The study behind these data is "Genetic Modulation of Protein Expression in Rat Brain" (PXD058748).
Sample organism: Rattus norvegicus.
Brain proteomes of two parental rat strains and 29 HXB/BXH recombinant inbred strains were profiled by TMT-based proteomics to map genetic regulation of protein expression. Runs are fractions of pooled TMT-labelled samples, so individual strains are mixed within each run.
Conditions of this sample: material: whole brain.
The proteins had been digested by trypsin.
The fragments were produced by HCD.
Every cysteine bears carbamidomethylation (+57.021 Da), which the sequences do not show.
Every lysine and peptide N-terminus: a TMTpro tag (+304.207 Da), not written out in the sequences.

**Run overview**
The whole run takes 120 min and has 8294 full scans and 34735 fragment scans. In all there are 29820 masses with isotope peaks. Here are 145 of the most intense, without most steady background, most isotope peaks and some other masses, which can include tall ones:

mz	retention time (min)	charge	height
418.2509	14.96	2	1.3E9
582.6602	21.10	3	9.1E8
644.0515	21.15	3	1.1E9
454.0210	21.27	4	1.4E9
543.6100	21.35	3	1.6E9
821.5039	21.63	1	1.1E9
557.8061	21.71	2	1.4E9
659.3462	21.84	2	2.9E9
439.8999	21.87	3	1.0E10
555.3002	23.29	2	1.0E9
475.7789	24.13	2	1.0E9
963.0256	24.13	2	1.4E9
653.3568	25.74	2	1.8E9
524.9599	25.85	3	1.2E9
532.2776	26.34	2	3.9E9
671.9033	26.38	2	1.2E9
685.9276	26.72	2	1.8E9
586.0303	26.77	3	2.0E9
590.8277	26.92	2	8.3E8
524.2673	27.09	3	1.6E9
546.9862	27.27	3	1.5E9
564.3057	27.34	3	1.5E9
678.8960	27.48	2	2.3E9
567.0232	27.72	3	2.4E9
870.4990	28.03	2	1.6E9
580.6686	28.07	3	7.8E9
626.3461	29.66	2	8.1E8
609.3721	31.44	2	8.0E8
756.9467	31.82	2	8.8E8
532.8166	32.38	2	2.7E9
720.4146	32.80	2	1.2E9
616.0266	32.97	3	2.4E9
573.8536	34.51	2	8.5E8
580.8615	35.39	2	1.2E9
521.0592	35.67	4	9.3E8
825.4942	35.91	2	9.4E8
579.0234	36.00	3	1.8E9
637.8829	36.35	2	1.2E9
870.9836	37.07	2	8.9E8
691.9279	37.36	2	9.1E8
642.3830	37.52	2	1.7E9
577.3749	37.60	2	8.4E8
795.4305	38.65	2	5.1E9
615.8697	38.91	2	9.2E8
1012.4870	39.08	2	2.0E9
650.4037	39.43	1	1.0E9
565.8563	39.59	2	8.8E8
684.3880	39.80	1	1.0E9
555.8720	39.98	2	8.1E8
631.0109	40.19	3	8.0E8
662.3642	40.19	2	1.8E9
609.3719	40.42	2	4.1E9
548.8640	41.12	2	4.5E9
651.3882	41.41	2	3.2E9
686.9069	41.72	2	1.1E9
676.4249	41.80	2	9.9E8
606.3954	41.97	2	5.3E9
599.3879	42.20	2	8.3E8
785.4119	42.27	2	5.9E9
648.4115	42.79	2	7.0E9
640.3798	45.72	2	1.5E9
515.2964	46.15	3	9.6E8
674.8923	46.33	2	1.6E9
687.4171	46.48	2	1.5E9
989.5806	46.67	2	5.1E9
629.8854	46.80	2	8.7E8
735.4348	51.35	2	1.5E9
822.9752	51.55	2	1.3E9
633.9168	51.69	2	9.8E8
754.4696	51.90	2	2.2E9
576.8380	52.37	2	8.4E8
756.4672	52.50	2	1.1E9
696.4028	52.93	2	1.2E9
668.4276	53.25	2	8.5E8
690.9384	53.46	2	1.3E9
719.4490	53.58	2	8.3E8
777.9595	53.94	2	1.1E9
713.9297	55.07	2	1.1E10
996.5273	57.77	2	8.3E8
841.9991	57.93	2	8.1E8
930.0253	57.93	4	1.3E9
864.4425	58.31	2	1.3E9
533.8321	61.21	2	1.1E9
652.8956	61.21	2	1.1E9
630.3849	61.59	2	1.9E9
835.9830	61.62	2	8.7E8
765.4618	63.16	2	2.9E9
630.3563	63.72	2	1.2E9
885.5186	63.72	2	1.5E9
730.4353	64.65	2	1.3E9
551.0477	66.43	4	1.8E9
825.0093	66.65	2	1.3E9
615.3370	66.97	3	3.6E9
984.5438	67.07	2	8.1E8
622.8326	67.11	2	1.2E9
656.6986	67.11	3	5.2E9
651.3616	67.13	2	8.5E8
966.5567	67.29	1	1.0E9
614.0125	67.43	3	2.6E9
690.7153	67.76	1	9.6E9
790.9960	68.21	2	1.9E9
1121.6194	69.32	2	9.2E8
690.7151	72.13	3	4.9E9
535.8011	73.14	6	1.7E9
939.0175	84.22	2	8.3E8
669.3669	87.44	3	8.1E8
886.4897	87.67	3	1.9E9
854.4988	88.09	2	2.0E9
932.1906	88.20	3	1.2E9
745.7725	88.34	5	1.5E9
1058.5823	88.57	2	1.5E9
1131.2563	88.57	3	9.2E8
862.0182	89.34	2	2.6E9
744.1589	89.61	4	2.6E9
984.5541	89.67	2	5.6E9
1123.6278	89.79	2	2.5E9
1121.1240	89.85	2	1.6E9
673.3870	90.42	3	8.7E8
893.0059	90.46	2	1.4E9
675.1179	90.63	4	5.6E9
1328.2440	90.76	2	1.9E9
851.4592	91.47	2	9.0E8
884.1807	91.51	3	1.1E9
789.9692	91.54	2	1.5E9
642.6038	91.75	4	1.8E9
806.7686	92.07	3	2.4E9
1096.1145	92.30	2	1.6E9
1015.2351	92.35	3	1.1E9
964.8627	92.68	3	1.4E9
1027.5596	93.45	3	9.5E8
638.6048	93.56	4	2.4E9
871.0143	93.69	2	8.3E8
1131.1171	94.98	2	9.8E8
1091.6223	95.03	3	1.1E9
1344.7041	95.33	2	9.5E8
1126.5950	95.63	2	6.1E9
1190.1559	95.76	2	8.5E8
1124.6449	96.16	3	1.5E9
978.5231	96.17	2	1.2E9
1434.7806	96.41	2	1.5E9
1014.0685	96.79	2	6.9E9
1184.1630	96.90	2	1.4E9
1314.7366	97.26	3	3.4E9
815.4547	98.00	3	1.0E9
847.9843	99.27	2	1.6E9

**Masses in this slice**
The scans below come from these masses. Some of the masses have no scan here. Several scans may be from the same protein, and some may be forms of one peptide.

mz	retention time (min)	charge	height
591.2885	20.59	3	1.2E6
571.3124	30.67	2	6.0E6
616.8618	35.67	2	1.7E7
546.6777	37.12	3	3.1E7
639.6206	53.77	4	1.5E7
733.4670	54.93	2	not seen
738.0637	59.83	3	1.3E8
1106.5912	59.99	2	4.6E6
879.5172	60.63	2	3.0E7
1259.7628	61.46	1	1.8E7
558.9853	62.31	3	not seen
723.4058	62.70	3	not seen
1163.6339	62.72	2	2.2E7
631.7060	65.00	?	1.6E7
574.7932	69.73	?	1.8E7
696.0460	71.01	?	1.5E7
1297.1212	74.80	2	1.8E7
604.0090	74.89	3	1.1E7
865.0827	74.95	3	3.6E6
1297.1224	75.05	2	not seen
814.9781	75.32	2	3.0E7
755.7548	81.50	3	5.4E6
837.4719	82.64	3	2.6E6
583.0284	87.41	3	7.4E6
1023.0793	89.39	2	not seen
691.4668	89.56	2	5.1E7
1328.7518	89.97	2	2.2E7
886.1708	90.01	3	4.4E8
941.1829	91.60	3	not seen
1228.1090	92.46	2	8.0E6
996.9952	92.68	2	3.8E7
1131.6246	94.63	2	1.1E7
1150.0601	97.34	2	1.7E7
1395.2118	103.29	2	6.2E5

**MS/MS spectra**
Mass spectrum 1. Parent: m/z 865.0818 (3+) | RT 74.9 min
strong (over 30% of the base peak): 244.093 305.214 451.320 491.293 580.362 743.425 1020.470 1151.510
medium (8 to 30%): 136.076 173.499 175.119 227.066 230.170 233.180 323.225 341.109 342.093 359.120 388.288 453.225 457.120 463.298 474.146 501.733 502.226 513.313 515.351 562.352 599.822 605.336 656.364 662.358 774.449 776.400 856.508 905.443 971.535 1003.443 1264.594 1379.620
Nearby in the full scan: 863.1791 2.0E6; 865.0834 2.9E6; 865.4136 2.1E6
Proposed peptides:
1. WNGNEDMIDQDDLYEK [99%]
Protein: Prenylcysteine oxidase 1 (Pcyox1, Q99ML5)
Peak assignments: 451.320: y(1)+, 1020.470: b(6)+, 580.362: y(2)+, 743.425: y(3)+, 1151.510: b(7)+, 305.214: tag ion, 491.293: b(1)+, 244.093: internal-NE, 359.120: internal-NED, 605.336: b(2)+, 776.400: b(4)+, 136.076: Y immonium, 562.352: y(2)-H2O+, 1264.594: b(8)+, 474.146: internal-DQDD, 905.443: b(5)+, 856.508: y(4)+, 1003.443: b(6)-NH3+, 971.535: y(5)+, 463.298: a(1)+, 662.358: b(3)+, 1379.620: b(9)+, 341.109: internal-NED-H2O

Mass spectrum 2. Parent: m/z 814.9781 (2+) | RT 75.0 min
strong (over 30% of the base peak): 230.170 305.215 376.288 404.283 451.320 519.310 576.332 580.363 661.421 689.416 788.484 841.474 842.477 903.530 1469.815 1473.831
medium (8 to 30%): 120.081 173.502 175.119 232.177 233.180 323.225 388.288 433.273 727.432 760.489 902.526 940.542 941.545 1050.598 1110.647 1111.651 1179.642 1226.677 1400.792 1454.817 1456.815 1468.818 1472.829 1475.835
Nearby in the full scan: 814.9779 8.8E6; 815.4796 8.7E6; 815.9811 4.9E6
Proposed peptides:
1. VDGLVNFEK [99%]
Protein: Rap guanine nucleotide exchange factor 2 (Rapgef2, F1M386)
Peak assignments: 451.320: y(1)+, 519.310: b(2)+, 404.283: b(1)+, 305.215: tag ion, 689.416: b(4)+, 576.332: b(3)+, 788.484: b(5)+, 842.477: y(4)+ M+1, 376.288: a(1)+, 841.474: y(4)+, 661.421: a(4)+, 580.363: y(2)+, 902.526: b(6)+, 727.432: y(3)+, 940.542: y(5)+, 1110.647: y(7)+, 760.489: a(5)+, 120.081: F immonium

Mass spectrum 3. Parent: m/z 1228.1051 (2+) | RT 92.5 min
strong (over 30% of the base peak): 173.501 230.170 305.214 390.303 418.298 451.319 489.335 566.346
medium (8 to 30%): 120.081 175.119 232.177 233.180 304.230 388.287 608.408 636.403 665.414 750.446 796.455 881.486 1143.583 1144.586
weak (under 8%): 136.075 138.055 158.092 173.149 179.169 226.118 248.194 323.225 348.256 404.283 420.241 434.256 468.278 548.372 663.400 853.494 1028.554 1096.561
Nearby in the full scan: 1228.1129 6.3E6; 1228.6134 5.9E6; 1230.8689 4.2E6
Proposed peptides:
1. IAFNMFDTDGNEMVDK [99%]
Protein: Calcium uptake protein 3, mitochondrial (Micu3, A0A8I6A2H6)
Peak assignments: 451.319: y(1)+, 418.298: b(1)+, 305.214: tag ion, 489.335: b(2)+, 390.303: a(1)+, 566.346: y(2)+, 750.446: b(4)+, 636.403: b(3)+, 665.414: y(3)+, 881.486: b(5)+, 120.081: F immonium, 796.455: y(4)+, 1144.586: b(7)+ M+1, 1143.583: b(7)+, 608.408: a(3)+, 1096.561: y(7)+, 1028.554: b(6)+, 853.494: a(5)+

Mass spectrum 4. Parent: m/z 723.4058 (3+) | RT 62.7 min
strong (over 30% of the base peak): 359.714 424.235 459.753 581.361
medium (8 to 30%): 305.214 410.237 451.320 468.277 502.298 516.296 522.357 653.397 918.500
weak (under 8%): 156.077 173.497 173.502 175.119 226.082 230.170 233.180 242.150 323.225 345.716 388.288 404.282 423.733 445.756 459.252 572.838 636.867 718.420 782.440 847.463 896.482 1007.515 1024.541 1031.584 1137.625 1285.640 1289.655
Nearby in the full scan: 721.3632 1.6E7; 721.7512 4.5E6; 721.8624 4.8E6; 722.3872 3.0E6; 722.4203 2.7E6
Proposed peptides:
1. YLHEAILQNEMAK [99%]
Protein: Sacsin (Sacs, D4A1D3)
Peak assignments: 459.753: b(5)++, 424.235: b(4)++, 359.714: b(3)++, 581.361: b(2)+, 451.320: y(1)+, 522.357: y(2)+, 516.296: b(6)++, 653.397: y(3)+, 468.277: b(1)+, 305.214: tag ion, 918.500: b(5)+, 896.482: y(5)+, 847.463: b(4)+, 718.420: b(3)+, 782.440: y(4)+, 572.838: b(7)++, 1031.584: b(6)+, 242.150: internal-LQ, 1137.625: y(7)+, 1007.515: y(6)-NH3+, 636.867: b(8)++, 1024.541: y(6)+

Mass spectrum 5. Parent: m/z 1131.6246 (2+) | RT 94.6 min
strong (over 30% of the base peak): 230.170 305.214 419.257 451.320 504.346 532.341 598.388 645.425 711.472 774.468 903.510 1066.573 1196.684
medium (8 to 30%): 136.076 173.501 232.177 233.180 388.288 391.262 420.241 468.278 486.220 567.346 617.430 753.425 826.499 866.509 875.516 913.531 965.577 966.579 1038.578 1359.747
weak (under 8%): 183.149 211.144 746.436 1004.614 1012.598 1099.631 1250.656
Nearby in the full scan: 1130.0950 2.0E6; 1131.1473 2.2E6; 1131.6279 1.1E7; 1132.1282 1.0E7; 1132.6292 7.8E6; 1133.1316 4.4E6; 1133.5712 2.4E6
Proposed peptides:
1. NILEEYPSVSDIFK [99%]
Protein: Sacsin (Sacs, D4A1D3)
Peak assignments: 419.257: b(1)+, 903.510: b(5)+, 451.320: y(1)+, 532.341: b(2)+, 645.425: b(3)+, 598.388: y(2)+, 774.468: b(4)+, 1196.684: y(8)+, 1066.573: b(6)+, 305.214: tag ion, 504.346: a(2)+, 711.472: y(3)+, 913.531: y(5)+, 1038.578: a(6)+, 875.516: a(5)+, 486.220: internal-PSVSD, 826.499: y(4)+, 136.076: Y immonium, 391.262: a(1)+, 1359.747: y(9)+, 617.430: a(3)+, 1012.598: y(6)+, 1099.631: y(7)+, 1250.656: b(8)+

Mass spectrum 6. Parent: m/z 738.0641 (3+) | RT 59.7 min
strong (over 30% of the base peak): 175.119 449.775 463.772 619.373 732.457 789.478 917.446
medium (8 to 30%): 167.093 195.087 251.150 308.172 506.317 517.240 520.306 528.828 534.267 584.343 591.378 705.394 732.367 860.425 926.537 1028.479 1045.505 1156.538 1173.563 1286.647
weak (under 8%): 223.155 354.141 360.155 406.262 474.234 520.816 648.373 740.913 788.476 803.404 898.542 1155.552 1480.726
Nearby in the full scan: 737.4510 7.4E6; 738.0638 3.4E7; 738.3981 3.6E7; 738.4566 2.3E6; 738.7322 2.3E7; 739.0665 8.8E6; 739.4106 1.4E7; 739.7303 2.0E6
Proposed peptides:
1. TNVLGHLQQGGAPTPFDR [99%]
Protein: ATP-dependent 6-phosphofructokinase, liver type (Pfkl, P30835)
Peak assignments: 789.478: b(5)+, 463.772: b(6)++, 175.119: y(1)+, 619.373: b(3)+, 917.446: y(9)+, 732.457: b(4)+, 732.367: y(6)+, 1173.563: y(11)+, 520.306: b(2)+, 1045.505: y(10)+, 167.093: internal-GH-CO, 534.267: y(4)+, 517.240: y(4)-NH3+, 591.378: a(3)+, 1286.647: y(12)+, 584.343: b(8)++, 1156.538: y(11)-NH3+, 195.087: internal-GH, 926.537: b(6)+, 860.425: y(8)+, 1028.479: y(10)-NH3+, 251.150: internal-HL, 308.172: internal-LGH, 705.394: b(11)++, 360.155: internal-PFD, 406.262: b(1)+, 223.155: internal-HL-CO, 1480.726: y(14)+, 898.542: a(6)+, 1155.552: y(11)-H2O+, 803.404: y(7)+, 740.913: b(12)++, 648.373: b(9)++

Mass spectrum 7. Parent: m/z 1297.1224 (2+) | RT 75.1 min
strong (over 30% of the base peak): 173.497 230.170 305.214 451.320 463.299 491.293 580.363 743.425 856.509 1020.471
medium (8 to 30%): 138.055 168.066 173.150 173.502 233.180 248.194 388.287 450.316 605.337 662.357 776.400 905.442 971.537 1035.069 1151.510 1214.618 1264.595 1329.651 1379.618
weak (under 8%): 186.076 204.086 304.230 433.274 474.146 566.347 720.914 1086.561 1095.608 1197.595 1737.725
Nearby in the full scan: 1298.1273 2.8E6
Same neutral mass as scan 1, at another charge and at about the same time. Recurring here: scan 1's b(7)+, b(8)+, b(9)+, y(1)+, y(2)+, y(3)+, y(4)+ and y(5)+.
Proposed peptides:
1. WNGNEDMIDQDDLYEK [99%]
Protein: Prenylcysteine oxidase 1 (Pcyox1, Q99ML5)
Peak assignments: 451.320: y(1)+, 1020.471: b(6)+, 305.214: tag ion, 491.293: b(1)+, 580.363: y(2)+, 463.299: a(1)+, 856.509: y(4)+, 743.425: y(3)+, 605.337: b(2)+, 1151.510: b(7)+, 776.400: b(4)+, 971.537: y(5)+, 905.442: b(5)+, 1379.618: b(9)+, 1329.651: y(8)+, 662.357: b(3)+, 1214.618: y(7)+, 1264.595: b(8)+, 474.146: internal-DQDD, 1086.561: y(6)+, 1197.595: y(7)-NH3+, 1737.725: b(12)+

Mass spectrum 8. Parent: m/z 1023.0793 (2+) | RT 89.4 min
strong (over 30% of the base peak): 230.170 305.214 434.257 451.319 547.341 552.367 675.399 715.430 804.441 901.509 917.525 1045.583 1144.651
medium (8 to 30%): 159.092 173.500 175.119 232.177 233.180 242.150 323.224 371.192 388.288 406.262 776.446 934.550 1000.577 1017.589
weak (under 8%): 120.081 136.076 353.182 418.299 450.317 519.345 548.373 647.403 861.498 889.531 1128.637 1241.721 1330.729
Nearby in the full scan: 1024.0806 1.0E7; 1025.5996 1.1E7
Proposed peptides:
1. EIQELQVWYTK [99%]
Protein: Galactocerebrosidase (Galc, G3V6H1)
Peak assignments: 434.257: b(1)+, 451.319: y(1)+, 1045.583: b(6)+, 804.441: b(4)+, 552.367: y(2)+, 715.430: y(3)+, 901.509: y(4)+, 305.214: tag ion, 917.525: b(5)+, 547.341: b(2)+, 675.399: b(3)+, 1144.651: b(7)+, 406.262: a(1)+, 776.446: a(4)+, 1000.577: y(5)+, 371.192: internal-IQE, 242.150: internal-IQ, 1017.589: a(6)+, 159.092: W immonium, 1128.637: y(6)+, 889.531: a(5)+, 519.345: a(2)+, 353.182: internal-IQE-H2O, 1330.729: b(8)+, 647.403: a(3)+, 1241.721: y(7)+, 136.076: Y immonium

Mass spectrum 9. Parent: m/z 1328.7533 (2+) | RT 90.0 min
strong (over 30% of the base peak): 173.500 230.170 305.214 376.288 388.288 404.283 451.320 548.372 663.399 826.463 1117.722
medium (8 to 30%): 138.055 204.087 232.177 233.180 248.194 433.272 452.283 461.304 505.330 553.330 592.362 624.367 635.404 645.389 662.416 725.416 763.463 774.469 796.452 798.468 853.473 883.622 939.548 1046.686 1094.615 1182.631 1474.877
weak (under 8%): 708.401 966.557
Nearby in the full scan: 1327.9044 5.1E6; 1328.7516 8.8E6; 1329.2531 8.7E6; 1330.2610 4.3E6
Proposed peptides:
1. VTSAYLQDIEDAYKK [99%]
Protein: NADH dehydrogenase [ubiquinone] 1 alpha subcomplex subunit 10, mitochondrial (Ndufa10, Q561S0)
Peak assignments: 451.320: y(1)+, 305.214: tag ion, 404.283: b(1)+, 663.399: b(4)+, 826.463: b(5)+, 1117.722: y(4)+, 376.288: a(1)+, 592.362: b(3)+, 505.330: b(2)+, 883.622: y(2)+, 939.548: b(6)+, 1182.631: b(8)+, 1046.686: y(3)+, 798.468: a(5)+, 645.389: b(4)-H2O+, 635.404: a(4)+, 1474.877: y(7)+
Probable co-eluting peptide: FTATAGIQVVGDDLTVTNPK (2+, m/z 1328.25): 548.372: y(2)+, 553.330: b(2)+, 624.367: b(3)+, 662.416: y(3)+, 725.416: b(4)+, 763.463: y(4)+, 796.452: b(5)+, 853.473: b(6)+, 966.557: b(7)+, 1094.615: b(8)+

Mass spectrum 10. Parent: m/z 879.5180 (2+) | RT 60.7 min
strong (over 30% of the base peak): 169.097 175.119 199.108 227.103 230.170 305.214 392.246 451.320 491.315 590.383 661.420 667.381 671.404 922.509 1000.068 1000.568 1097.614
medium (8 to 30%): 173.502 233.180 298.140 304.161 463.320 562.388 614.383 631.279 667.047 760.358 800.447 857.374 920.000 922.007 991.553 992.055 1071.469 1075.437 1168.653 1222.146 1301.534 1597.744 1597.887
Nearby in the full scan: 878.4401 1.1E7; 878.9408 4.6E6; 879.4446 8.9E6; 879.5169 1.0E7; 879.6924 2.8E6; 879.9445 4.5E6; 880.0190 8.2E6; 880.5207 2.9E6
Proposed peptides:
1. SVVAPSLEGYK [99%]
Protein: Pro-MCH (Pmch, P14200)
Peak assignments: 590.383: b(3)+, 1000.568: y(6)+, 661.420: b(4)+, 491.315: b(2)+, 451.320: y(1)+, 1097.614: y(7)+, 392.246: b(1)+, 305.214: tag ion, 671.404: y(3)+, 169.097: internal-AP, 1168.653: y(8)+, 614.383: y(2)+, 463.320: a(2)+, 800.447: y(4)+, 562.388: a(3)+

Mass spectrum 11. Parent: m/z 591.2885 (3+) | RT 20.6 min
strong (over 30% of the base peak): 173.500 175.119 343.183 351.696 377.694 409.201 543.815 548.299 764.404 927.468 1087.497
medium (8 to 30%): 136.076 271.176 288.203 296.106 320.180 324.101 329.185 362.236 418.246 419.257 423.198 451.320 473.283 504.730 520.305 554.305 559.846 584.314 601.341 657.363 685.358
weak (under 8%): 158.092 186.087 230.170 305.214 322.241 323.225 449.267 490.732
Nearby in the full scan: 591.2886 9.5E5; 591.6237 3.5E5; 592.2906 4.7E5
Proposed peptides:
1. GGEHCYYQGQIR [99%]
Protein: ADAM metallopeptidase domain 22 (Adam22, A0A8I5Y6E8)
Peak assignments: 548.299: b(3)+, 343.183: b(4)++, 927.468: y(7)+, 1087.497: y(8)+, 764.404: y(6)+, 175.119: y(1)+, 520.305: a(3)+, 473.283: y(4)+, 685.358: b(4)+, 601.341: y(5)+, 423.198: b(5)++, 296.106: internal-CY-CO, 136.076: Y immonium, 288.203: y(2)+, 657.363: a(4)+, 584.314: y(5)-NH3+, 271.176: y(2)-NH3+, 419.257: b(2)+, 504.730: b(6)++, 362.236: b(1)+, 324.101: internal-CY, 158.092: y(1)-NH3+, 186.087: internal-QG, 305.214: tag ion

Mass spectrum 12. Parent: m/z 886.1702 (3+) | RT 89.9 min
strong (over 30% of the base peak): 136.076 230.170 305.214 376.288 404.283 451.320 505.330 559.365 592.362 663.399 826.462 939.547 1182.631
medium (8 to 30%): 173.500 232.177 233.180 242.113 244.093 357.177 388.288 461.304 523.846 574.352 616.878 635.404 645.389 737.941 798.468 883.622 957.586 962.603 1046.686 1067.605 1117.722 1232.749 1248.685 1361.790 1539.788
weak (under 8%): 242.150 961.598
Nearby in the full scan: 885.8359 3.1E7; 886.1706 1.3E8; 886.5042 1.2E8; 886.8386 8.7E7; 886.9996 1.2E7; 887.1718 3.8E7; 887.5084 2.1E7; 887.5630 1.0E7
The same neutral mass as scan 9, in a different charge state and at about the same time. Recurring here: scan 9's b(4)+, b(5)+, b(6)+, b(8)+, y(1)+, y(2)+, y(3)+ and y(4)+.
Proposed peptides:
1. VTSAYLQDIEDAYKK [99%]
Protein: NADH dehydrogenase [ubiquinone] 1 alpha subcomplex subunit 10, mitochondrial (Ndufa10, Q561S0)
Peak assignments: 404.283: b(1)+, 663.399: b(4)+, 826.462: b(5)+, 451.320: y(1)+, 305.214: tag ion, 376.288: a(1)+, 559.365: y(4)++, 939.547: b(6)+, 592.362: b(3)+, 1182.631: b(8)+, 505.330: b(2)+, 136.076: Y immonium, 883.622: y(2)+, 357.177: internal-LQD, 737.941: y(7)++, 798.468: a(5)+, 1117.722: y(4)+, 244.093: internal-QD, 1046.686: y(3)+, 635.404: a(4)+, 523.846: y(3)++, 645.389: b(4)-H2O+, 1361.790: y(6)+, 616.878: y(5)++, 1067.605: b(7)+, 1232.749: y(5)+, 1539.788: b(11)+, 574.352: b(3)-H2O+, 242.150: internal-LQ

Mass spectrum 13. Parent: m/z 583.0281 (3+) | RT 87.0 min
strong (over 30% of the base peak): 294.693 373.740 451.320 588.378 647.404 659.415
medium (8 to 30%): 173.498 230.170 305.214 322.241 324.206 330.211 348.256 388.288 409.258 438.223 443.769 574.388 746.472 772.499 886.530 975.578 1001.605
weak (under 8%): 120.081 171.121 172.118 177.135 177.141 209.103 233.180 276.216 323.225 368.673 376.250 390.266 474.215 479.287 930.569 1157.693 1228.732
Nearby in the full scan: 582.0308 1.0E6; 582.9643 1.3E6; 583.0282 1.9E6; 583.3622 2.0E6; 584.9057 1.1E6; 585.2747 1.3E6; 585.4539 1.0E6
Proposed peptides:
1. LTLNPSATPPK [90%]
Protein: Developmental pluripotency-associated protein 3 (Dppa3, A0ABK0LNU5)
Peak assignments: 451.320: y(1)+, 373.740: y(4)++, 305.214: tag ion, 443.769: y(6)-H2O++, 409.258: y(5)++, 746.472: b(4)+, 886.530: y(6)-H2O+, 1228.732: y(9)+

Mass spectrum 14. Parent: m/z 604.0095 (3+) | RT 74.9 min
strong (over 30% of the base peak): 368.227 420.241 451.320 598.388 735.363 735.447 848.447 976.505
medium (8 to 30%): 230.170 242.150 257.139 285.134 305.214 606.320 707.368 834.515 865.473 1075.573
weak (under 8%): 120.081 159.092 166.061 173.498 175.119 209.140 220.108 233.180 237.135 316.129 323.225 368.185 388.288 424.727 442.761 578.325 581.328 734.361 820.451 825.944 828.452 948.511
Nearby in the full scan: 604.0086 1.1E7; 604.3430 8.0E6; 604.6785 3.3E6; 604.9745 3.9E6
Proposed peptides:
1. DWELQVHFK [99%]
Protein: Lectin, mannose-binding 2-like (Lman2l, A0A8I6G604)
Peak assignments: 735.363: b(3)+, 598.388: y(2)+, 451.320: y(1)+, 976.505: b(5)+, 848.447: b(4)+, 735.447: y(3)+, 368.227: y(3)++, 420.241: b(1)+, 606.320: b(2)+, 305.214: tag ion, 1075.573: b(6)+, 257.139: internal-HF-CO, 707.368: a(3)+, 285.134: internal-HF, 242.150: internal-LQ, 834.515: y(4)+, 237.135: internal-VH, 159.092: W immonium, 948.511: a(5)+, 820.451: a(4)+, 316.129: internal-WE, 578.325: a(2)+, 209.140: internal-VH-CO, 120.081: F immonium

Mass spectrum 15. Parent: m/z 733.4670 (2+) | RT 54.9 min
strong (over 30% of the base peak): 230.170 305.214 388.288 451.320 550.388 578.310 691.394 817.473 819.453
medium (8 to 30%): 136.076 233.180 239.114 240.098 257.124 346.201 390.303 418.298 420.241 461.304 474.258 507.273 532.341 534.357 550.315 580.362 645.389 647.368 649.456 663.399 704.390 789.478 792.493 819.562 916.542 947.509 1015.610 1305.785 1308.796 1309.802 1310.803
Proposed peptides:
1. LNDGIVVK [99%]
Protein: SLIT and NTRK-like family, member 4 (Slitrk4, A0A8I6AET5)
Peak assignments: 451.320: y(1)+, 305.214: tag ion, 817.473: b(5)+, 550.388: y(2)+, 418.298: b(1)+, 647.368: b(3)+, 649.456: y(3)+, 916.542: b(6)+, 390.303: a(1)+, 704.390: b(4)+, 819.562: y(5)+, 789.478: a(5)+, 1015.610: b(7)+, 532.341: b(2)+
Probable co-eluting peptide: DSAIQQQVANLQM(ox)K (3+, m/z 733.41): 507.273: b(2)+, 578.310: b(3)+, 691.394: b(4)+, 819.453: b(5)+, 947.509: b(6)+

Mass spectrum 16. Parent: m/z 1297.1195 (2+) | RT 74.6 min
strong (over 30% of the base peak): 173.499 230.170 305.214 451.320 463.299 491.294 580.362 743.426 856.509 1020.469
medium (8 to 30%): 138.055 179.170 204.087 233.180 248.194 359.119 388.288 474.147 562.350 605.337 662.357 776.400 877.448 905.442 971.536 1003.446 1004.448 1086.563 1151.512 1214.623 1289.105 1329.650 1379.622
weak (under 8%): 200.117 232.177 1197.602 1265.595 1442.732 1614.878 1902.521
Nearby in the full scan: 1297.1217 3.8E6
The same neutral mass as scan 1, at another charge and at about the same time. Shared peaks include scan 1's b(6)+, b(7)+, b(9)+, y(1)+, y(2)+, y(3)+, y(4)+ and y(5)+.
Proposed peptides:
1. WNGNEDMIDQDDLYEK [99%]
Protein: Prenylcysteine oxidase 1 (Pcyox1, Q99ML5)
Peak assignments: 451.320: y(1)+, 305.214: tag ion, 491.294: b(1)+, 463.299: a(1)+, 1020.469: b(6)+, 580.362: y(2)+, 743.426: y(3)+, 856.509: y(4)+, 605.337: b(2)+, 776.400: b(4)+, 1151.512: b(7)+, 905.442: b(5)+, 662.357: b(3)+, 971.536: y(5)+, 1379.622: b(9)+, 1086.563: y(6)+, 474.147: internal-DQDD, 877.448: a(5)+, 1214.623: y(7)+, 1004.448: b(6)-NH3+ M+1, 1329.650: y(8)+, 1003.446: b(6)-NH3+, 359.119: internal-NED, 562.350: y(2)-H2O+, 1197.602: y(7)-NH3+, 1442.732: y(9)+

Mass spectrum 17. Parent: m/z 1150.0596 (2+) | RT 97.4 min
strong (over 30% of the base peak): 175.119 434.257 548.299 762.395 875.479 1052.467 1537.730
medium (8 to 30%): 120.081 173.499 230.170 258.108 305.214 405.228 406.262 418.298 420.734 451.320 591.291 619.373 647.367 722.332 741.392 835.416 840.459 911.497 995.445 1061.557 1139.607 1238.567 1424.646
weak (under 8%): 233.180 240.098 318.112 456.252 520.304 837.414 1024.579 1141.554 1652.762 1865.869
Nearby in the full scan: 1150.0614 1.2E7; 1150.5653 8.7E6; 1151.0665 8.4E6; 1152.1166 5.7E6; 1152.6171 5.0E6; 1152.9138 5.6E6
Proposed peptides:
1. ENVDIWSVGCIMGEMVR [99%]
Protein: Mitogen-activated protein kinase 10 (Mapk10, P49187)
Peak assignments: 762.395: b(4)+, 434.257: b(1)+, 1537.730: y(13)+, 548.299: b(2)+, 1052.467: y(9)+, 875.479: b(5)+, 175.119: y(1)+, 1424.646: y(12)+, 1238.567: y(11)+, 405.228: y(3)+, 647.367: b(3)+, 305.214: tag ion, 619.373: a(3)+, 1061.557: b(6)+, 406.262: a(1)+, 722.332: y(6)+, 591.291: y(5)+, 995.445: y(8)+, 835.416: y(7)+, 318.112: internal-MGE, 1865.869: y(16)+, 520.304: a(2)+, 1652.762: y(14)+, 1141.554: precursor-NH3++

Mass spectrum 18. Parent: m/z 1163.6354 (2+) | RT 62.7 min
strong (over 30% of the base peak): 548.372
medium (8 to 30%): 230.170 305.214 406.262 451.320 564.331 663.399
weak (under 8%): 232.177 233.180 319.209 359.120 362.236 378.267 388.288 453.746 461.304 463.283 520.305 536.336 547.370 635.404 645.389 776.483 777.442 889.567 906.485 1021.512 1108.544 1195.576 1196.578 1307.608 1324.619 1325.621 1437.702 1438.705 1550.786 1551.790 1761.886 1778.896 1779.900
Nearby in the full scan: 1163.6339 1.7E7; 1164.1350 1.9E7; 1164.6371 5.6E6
Proposed peptides:
1. TGTVNEDSSEIILDPK [99%]
Protein: Potassium/sodium hyperpolarization-activated cyclic nucleotide-gated channel 1 (Hcn1, Q9JKB0)
Peak assignments: 548.372: y(2)+, 663.399: b(4)+, 451.320: y(1)+, 564.331: b(3)+, 305.214: tag ion, 406.262: b(1)+, 1021.512: b(7)+, 1325.621: b(10)+ M+1, 1324.619: b(10)+, 777.442: b(5)+, 1438.705: b(11)+ M+1, 776.483: y(4)+, 463.283: b(2)+, 1437.702: b(11)+, 906.485: b(6)+, 635.404: a(4)+, 645.389: b(4)-H2O+, 536.336: a(3)+, 1551.790: b(12)+ M+1, 889.567: y(5)+, 1108.544: b(8)+, 378.267: a(1)+, 1550.786: b(12)+, 1196.578: b(9)+ M+1, 1195.576: b(9)+, 359.120: internal-NED, 1778.896: b(14)+

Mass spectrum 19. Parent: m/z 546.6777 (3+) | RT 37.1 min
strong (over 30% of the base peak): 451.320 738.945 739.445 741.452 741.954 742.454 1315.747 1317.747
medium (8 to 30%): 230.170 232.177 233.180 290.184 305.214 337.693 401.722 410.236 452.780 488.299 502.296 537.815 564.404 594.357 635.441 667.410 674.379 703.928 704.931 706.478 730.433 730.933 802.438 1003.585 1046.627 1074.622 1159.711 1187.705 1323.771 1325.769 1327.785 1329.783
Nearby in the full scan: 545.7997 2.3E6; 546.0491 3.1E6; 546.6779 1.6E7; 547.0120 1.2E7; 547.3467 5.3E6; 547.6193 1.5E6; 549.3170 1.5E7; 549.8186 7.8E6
Proposed peptides:
1. TREQLAALK [99%]
Protein: ATPase inhibitor, mitochondrial (Atp5if1, Q03344)
Peak assignments: 451.320: y(1)+, 537.815: b(7)++, 802.438: b(4)-NH3+, 502.296: b(6)++, 635.441: y(3)+, 564.404: y(2)+, 706.478: y(4)+, 1159.711: a(8)+, 1074.622: b(7)+, 594.357: b(8)++, 305.214: tag ion, 674.379: b(3)-NH3+, 1187.705: b(8)+, 1046.627: a(7)+, 1003.585: b(6)+, 410.236: b(4)++, 337.693: b(3)-NH3++, 401.722: b(4)-NH3++

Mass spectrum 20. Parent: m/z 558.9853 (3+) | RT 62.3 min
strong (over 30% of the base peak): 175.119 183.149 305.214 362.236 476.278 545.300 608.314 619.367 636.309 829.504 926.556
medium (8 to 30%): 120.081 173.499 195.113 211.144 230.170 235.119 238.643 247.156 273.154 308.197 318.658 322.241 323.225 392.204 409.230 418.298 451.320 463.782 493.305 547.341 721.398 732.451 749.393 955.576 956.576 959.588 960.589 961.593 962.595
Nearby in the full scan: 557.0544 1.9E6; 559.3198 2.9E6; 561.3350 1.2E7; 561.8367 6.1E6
Proposed peptides:
1. GNCLPPLPLPHR [99%]
Protein: Large ribosomal subunit protein bL17m (Mrpl17, Q6PDW6)
Peak assignments: 636.309: b(3)+, 619.367: y(5)+, 926.556: y(8)+, 829.504: y(7)+, 175.119: y(1)+, 476.278: b(2)+, 608.314: a(3)+, 305.214: tag ion, 362.236: b(1)+, 183.149: internal-LP-CO, 749.393: b(4)+, 409.230: y(3)+, 392.204: y(3)-NH3+, 463.782: y(8)++, 721.398: a(4)+, 211.144: internal-LP, 308.197: internal-LPP, 235.119: internal-PH, 732.451: y(6)+, 195.113: internal-PP

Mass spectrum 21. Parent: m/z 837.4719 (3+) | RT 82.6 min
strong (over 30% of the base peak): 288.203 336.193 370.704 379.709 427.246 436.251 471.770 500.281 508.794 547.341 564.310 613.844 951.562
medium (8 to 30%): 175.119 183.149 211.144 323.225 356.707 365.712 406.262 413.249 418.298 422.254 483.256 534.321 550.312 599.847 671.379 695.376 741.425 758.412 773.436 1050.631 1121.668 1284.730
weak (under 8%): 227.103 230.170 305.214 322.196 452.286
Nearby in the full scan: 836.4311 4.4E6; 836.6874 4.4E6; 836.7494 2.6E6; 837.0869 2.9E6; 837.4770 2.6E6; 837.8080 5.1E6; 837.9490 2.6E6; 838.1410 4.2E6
Proposed peptides:
1. TQHSLAGQVYAVPLIQPDLR [99%]
Protein: WASH complex subunit 1 (Washc1, B2RYF7)
Peak assignments: 564.310: b(8)++, 951.562: y(8)+, 379.709: b(4)++, 288.203: y(2)+, 471.770: b(6)++, 370.704: b(4)-H2O++, 500.281: y(4)+, 613.844: b(9)++, 427.246: b(5)-H2O++, 336.193: b(3)++, 436.251: b(5)++, 534.321: b(2)+, 1284.730: y(11)+, 175.119: y(1)+, 211.144: internal-PL, 1121.668: y(10)+, 183.149: internal-PL-CO, 671.379: b(3)+, 1050.631: y(9)+, 758.412: b(4)+, 741.425: y(6)+, 695.376: b(10)++, 406.262: b(1)+, 483.256: y(4)-NH3+, 452.286: internal-PLIQ, 305.214: tag ion

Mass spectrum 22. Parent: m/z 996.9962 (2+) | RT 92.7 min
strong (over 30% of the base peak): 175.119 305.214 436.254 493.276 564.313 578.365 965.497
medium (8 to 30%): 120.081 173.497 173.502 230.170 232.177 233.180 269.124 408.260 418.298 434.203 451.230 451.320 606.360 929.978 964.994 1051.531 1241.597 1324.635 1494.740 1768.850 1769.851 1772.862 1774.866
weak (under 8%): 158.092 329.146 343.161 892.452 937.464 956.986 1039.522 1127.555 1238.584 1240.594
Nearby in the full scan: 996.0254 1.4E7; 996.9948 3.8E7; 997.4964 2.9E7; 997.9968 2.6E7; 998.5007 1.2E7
Proposed peptides:
1. MGIM(ox)NSFVNDIFER [99%]
Protein: Histone H2B type 1 (Q00715)
Peak assignments: 564.313: y(4)+, 175.119: y(1)+, 436.254: b(1)+, 578.365: a(3)+, 305.214: tag ion, 493.276: b(2)+, 606.360: b(3)+, 408.260: a(1)+, 120.081: F immonium, 451.230: y(3)+, 1241.597: y(10)+ M+1, 434.203: y(3)-NH3+, 964.994: precursor-CH4SO++, 1039.522: y(8)+, 892.452: y(7)+, 1240.594: y(10)+, 329.146: internal-VND, 343.161: internal-NDI, 158.092: y(1)-NH3+

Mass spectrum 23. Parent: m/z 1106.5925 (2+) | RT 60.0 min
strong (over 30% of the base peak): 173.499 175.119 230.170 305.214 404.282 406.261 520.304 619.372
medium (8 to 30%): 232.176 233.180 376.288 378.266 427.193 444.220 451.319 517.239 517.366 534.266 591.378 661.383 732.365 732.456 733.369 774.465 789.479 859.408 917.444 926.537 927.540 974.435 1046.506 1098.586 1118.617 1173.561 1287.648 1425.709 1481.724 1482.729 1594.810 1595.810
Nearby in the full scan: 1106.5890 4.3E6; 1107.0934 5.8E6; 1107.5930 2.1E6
The same neutral mass as scan 6, in a different charge state and at about the same time. Shared peaks include that scan's b(4)+, b(5)+, b(6)+, y(1)+, y(4)+, y(6)+, y(9)+ and y(11)+.
Proposed peptides:
1. TNVLGHLQQGGAPTPFDR [99%]
Protein: ATP-dependent 6-phosphofructokinase, liver type (Pfkl, P30835)
Peak assignments: 175.119: y(1)+, 520.304: b(2)+, 619.372: b(3)+, 305.214: tag ion, 406.261: b(1)+, 591.378: a(3)+, 732.456: b(4)+, 789.479: b(5)+, 534.266: y(4)+, 732.365: y(6)+, 917.444: y(9)+, 517.239: y(4)-NH3+, 926.537: b(6)+, 1173.561: y(11)+, 378.266: a(1)+

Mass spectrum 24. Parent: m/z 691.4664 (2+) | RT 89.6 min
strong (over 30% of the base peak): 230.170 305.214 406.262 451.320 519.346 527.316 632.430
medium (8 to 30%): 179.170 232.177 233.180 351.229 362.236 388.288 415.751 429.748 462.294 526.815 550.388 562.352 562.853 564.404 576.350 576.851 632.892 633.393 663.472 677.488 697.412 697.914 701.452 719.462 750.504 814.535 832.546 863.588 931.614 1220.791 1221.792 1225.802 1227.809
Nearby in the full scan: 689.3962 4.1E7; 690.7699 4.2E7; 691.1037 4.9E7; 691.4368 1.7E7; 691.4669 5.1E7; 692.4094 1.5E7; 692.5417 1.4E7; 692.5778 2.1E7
Proposed peptides:
1. TLLSVLK [80%]
2. TILSVIK [15%]
Protein: Developmental pluripotency-associated protein 3 (Dppa3, A0ABK0LNU5)
Peak assignments, taking the likeliest candidate: 451.320: y(1)+, 519.346: b(2)+, 406.262: b(1)+, 305.214: tag ion, 632.430: b(3)+, 719.462: b(4)+, 750.504: y(4)+, 564.404: y(2)+, 931.614: b(6)+, 663.472: y(3)+, 863.588: y(5)+, 701.452: b(4)-H2O+

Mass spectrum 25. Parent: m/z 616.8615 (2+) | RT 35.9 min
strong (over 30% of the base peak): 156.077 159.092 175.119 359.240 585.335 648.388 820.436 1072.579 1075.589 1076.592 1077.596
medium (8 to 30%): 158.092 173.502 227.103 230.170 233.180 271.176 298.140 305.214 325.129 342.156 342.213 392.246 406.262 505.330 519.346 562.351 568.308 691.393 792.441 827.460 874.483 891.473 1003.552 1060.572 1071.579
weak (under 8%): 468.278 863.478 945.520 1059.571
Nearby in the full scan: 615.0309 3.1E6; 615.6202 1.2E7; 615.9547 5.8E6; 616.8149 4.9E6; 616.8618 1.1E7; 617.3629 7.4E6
Proposed peptides:
1. TIEPEALR [99%]
Protein: ATP-binding cassette sub-family A member 2 (Abca2, Q9ESR9)
Peak assignments: 585.335: y(5)+, 175.119: y(1)+, 648.388: b(3)+, 359.240: y(3)+, 406.262: b(1)+, 298.140: internal-PEA, 568.308: y(5)-NH3+, 305.214: tag ion, 158.092: y(1)-NH3+, 874.483: b(5)+, 519.346: b(2)+, 271.176: y(2)-NH3+, 827.460: y(7)+, 342.213: y(3)-NH3+, 945.520: b(6)+

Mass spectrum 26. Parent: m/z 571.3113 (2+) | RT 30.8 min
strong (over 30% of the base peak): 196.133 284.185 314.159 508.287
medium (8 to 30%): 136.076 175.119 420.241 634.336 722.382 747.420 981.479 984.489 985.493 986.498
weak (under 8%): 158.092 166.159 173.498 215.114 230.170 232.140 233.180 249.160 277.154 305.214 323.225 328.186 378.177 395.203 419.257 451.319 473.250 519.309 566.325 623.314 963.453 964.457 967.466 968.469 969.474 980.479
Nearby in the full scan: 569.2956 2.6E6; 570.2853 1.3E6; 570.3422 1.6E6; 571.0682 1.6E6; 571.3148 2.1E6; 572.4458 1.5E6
Proposed peptides:
1. DVDLYGR [99%]
Protein: FHF complex subunit HOOK-interacting protein 1B (Fhip1b, A0ABK0LEE8)
Peak assignments: 508.287: y(4)+, 634.336: b(3)+, 722.382: y(6)+, 175.119: y(1)+, 136.076: Y immonium, 420.241: b(1)+, 747.420: b(4)+, 158.092: y(1)-NH3+, 378.177: y(3)-NH3+, 215.114: y(2)-NH3+, 305.214: tag ion, 395.203: y(3)+, 232.140: y(2)+, 519.309: b(2)+, 623.314: y(5)+, 328.186: internal-VDL

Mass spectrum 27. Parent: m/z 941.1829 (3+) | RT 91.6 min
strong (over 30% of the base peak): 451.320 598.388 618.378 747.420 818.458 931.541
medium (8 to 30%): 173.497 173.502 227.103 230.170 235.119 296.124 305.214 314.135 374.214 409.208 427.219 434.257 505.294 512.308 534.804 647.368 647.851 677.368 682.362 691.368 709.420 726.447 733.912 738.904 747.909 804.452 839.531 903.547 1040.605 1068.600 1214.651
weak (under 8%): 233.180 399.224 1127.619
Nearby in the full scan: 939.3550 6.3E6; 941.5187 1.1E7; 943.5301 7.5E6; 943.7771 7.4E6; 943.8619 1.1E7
Proposed peptides:
1. EAIEALHPESLISCQLQFK [99%]
Protein: Nuclear pore membrane glycoprotein 210 (Nup210, P11654)
Peak assignments: 818.458: b(5)+, 931.541: b(6)+, 451.320: y(1)+, 598.388: y(2)+, 747.420: b(4)+, 618.378: b(3)+, 534.804: b(7)++, 726.447: y(3)+, 505.294: b(2)+, 682.362: b(10)-H2O++, 314.135: internal-PES, 434.257: b(1)+, 738.904: b(11)-H2O++, 691.368: b(10)++, 305.214: tag ion, 1068.600: b(7)+, 1214.651: y(7)+, 227.103: internal-PE, 839.531: y(4)+, 427.219: internal-PESL, 647.851: b(9)++, 903.547: a(6)+, 1040.605: a(7)+, 747.909: b(11)++, 235.119: internal-HP, 709.420: y(3)-NH3+, 804.452: b(12)++, 296.124: internal-PES-H2O, 1127.619: y(6)+

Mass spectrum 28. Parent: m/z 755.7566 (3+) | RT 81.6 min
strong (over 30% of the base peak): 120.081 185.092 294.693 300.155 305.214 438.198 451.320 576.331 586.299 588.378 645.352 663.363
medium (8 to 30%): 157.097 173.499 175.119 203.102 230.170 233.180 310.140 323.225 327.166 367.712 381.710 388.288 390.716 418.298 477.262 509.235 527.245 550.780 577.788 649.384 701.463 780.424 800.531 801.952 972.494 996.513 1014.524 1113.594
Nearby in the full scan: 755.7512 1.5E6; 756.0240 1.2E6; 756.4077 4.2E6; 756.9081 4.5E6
Proposed peptides:
1. GDVSPPDQAFFVLHK [99%]
Protein: Interleukin-33 (Il33, Q66H70)
Peak assignments: 663.363: b(4)+, 451.320: y(1)+, 588.378: y(2)+, 185.092: internal-SP, 645.352: b(4)-H2O+, 438.198: internal-PPDQ, 294.693: y(2)++, 305.214: tag ion, 576.331: b(3)+, 120.081: F immonium, 477.262: b(2)+, 701.463: y(3)+, 310.140: internal-PPD, 509.235: internal-PPDQA, 157.097: internal-SP-CO, 800.531: y(4)+, 972.494: b(7)+, 801.952: y(11)++

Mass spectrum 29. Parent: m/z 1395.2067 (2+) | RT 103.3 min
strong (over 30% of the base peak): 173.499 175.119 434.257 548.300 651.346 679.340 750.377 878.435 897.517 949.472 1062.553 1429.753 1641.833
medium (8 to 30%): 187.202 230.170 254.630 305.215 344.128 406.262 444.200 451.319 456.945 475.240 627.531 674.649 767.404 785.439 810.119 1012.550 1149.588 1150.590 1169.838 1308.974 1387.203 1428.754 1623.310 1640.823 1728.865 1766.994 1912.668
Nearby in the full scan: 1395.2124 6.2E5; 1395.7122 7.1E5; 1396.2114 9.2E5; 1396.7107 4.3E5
Proposed peptides:
1. ENMAQALSPDMLATDLAYYLVR [99%]
Protein: Argininosuccinate lyase (Asl, P20673)
Peak assignments: 679.340: b(3)+, 878.435: b(5)+, 897.517: y(7)+, 949.472: b(6)+, 750.377: b(4)+, 548.300: b(2)+, 175.119: y(1)+, 651.346: a(3)+, 434.257: b(1)+, 1062.553: b(7)+, 1429.753: y(12)+ M+1, 1150.590: b(8)+ M+1, 1428.754: y(12)+, 1149.588: b(8)+, 305.215: tag ion, 406.262: a(1)+, 344.128: internal-PDM, 1640.823: y(14)+, 1012.550: y(8)+, 767.404: y(6)-NH3+

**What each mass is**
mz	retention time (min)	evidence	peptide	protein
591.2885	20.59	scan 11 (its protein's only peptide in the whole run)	GGEHCYYQGQIR	Adam22 (rests on one peptide)
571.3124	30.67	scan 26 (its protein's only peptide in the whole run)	DVDLYGR	Fhip1b (rests on one peptide)
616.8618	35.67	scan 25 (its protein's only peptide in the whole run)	TIEPEALR	Abca2 (rests on one peptide)
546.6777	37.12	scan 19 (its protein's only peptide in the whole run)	TREQLAALK	Atp5if1 (rests on one peptide)
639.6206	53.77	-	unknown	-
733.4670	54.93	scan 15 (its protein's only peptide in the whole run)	LNDGIVVK	Slitrk4 (rests on one peptide)
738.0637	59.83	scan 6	TNVLGHLQQGGAPTPFDR	Pfkl
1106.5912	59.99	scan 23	TNVLGHLQQGGAPTPFDR	Pfkl
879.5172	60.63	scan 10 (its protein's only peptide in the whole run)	SVVAPSLEGYK	Pmch (rests on one peptide)
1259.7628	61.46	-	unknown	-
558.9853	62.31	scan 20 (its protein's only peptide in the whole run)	GNCLPPLPLPHR	Mrpl17 (rests on one peptide)
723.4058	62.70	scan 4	YLHEAILQNEMAK	Sacs
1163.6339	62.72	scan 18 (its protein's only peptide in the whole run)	TGTVNEDSSEIILDPK	Hcn1 (rests on one peptide)
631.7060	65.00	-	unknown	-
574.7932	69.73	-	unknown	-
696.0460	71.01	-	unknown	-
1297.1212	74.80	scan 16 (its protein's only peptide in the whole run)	WNGNEDMIDQDDLYEK	Pcyox1 (rests on one peptide)
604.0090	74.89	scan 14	DWELQVHFK	Lman2l
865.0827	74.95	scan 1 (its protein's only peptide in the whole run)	WNGNEDMIDQDDLYEK	Pcyox1 (rests on one peptide)
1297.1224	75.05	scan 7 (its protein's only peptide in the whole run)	WNGNEDMIDQDDLYEK	Pcyox1 (rests on one peptide)
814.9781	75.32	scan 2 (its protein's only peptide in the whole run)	VDGLVNFEK	Rapgef2 (rests on one peptide)
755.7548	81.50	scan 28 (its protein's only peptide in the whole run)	GDVSPPDQAFFVLHK	Il33 (rests on one peptide)
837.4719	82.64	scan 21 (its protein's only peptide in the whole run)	TQHSLAGQVYAVPLIQPDLR	Washc1 (rests on one peptide)
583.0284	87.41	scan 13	LTLNPSATPPK	Dppa3
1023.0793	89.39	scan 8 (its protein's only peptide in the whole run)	EIQELQVWYTK	Galc (rests on one peptide)
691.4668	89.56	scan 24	TLLSVLK (I or L uncertain)	Dppa3
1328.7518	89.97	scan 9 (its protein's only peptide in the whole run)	VTSAYLQDIEDAYKK	Ndufa10 (rests on one peptide)
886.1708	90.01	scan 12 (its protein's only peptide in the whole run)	VTSAYLQDIEDAYKK	Ndufa10 (rests on one peptide)
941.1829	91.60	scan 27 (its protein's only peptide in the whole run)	EAIEALHPESLISCQLQFK	Nup210 (rests on one peptide)
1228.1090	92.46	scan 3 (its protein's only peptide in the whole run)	IAFNMFDTDGNEMVDK	Micu3 (rests on one peptide)
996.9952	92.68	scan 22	MGIM(ox)NSFVNDIFER	Histone H2B type 1 (Q00715)
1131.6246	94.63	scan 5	NILEEYPSVSDIFK	Sacs
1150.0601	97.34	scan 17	ENVDIWSVGCIMGEMVR	Mapk10
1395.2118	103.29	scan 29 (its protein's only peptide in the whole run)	ENMAQALSPDMLATDLAYYLVR	Asl (rests on one peptide)

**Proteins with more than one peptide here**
- Scans 4 and 5: 2 peptides of Sacsin (Sacs, D4A1D3). These scans cover residues 1476-1489 and 2332-2344 of its 4590 residues.
- Scans 13 and 24: 2 peptides of Developmental pluripotency-associated protein 3 (Dppa3, A0ABK0LNU5). These scans cover residues 32-42 and 81-87 of its 142 residues.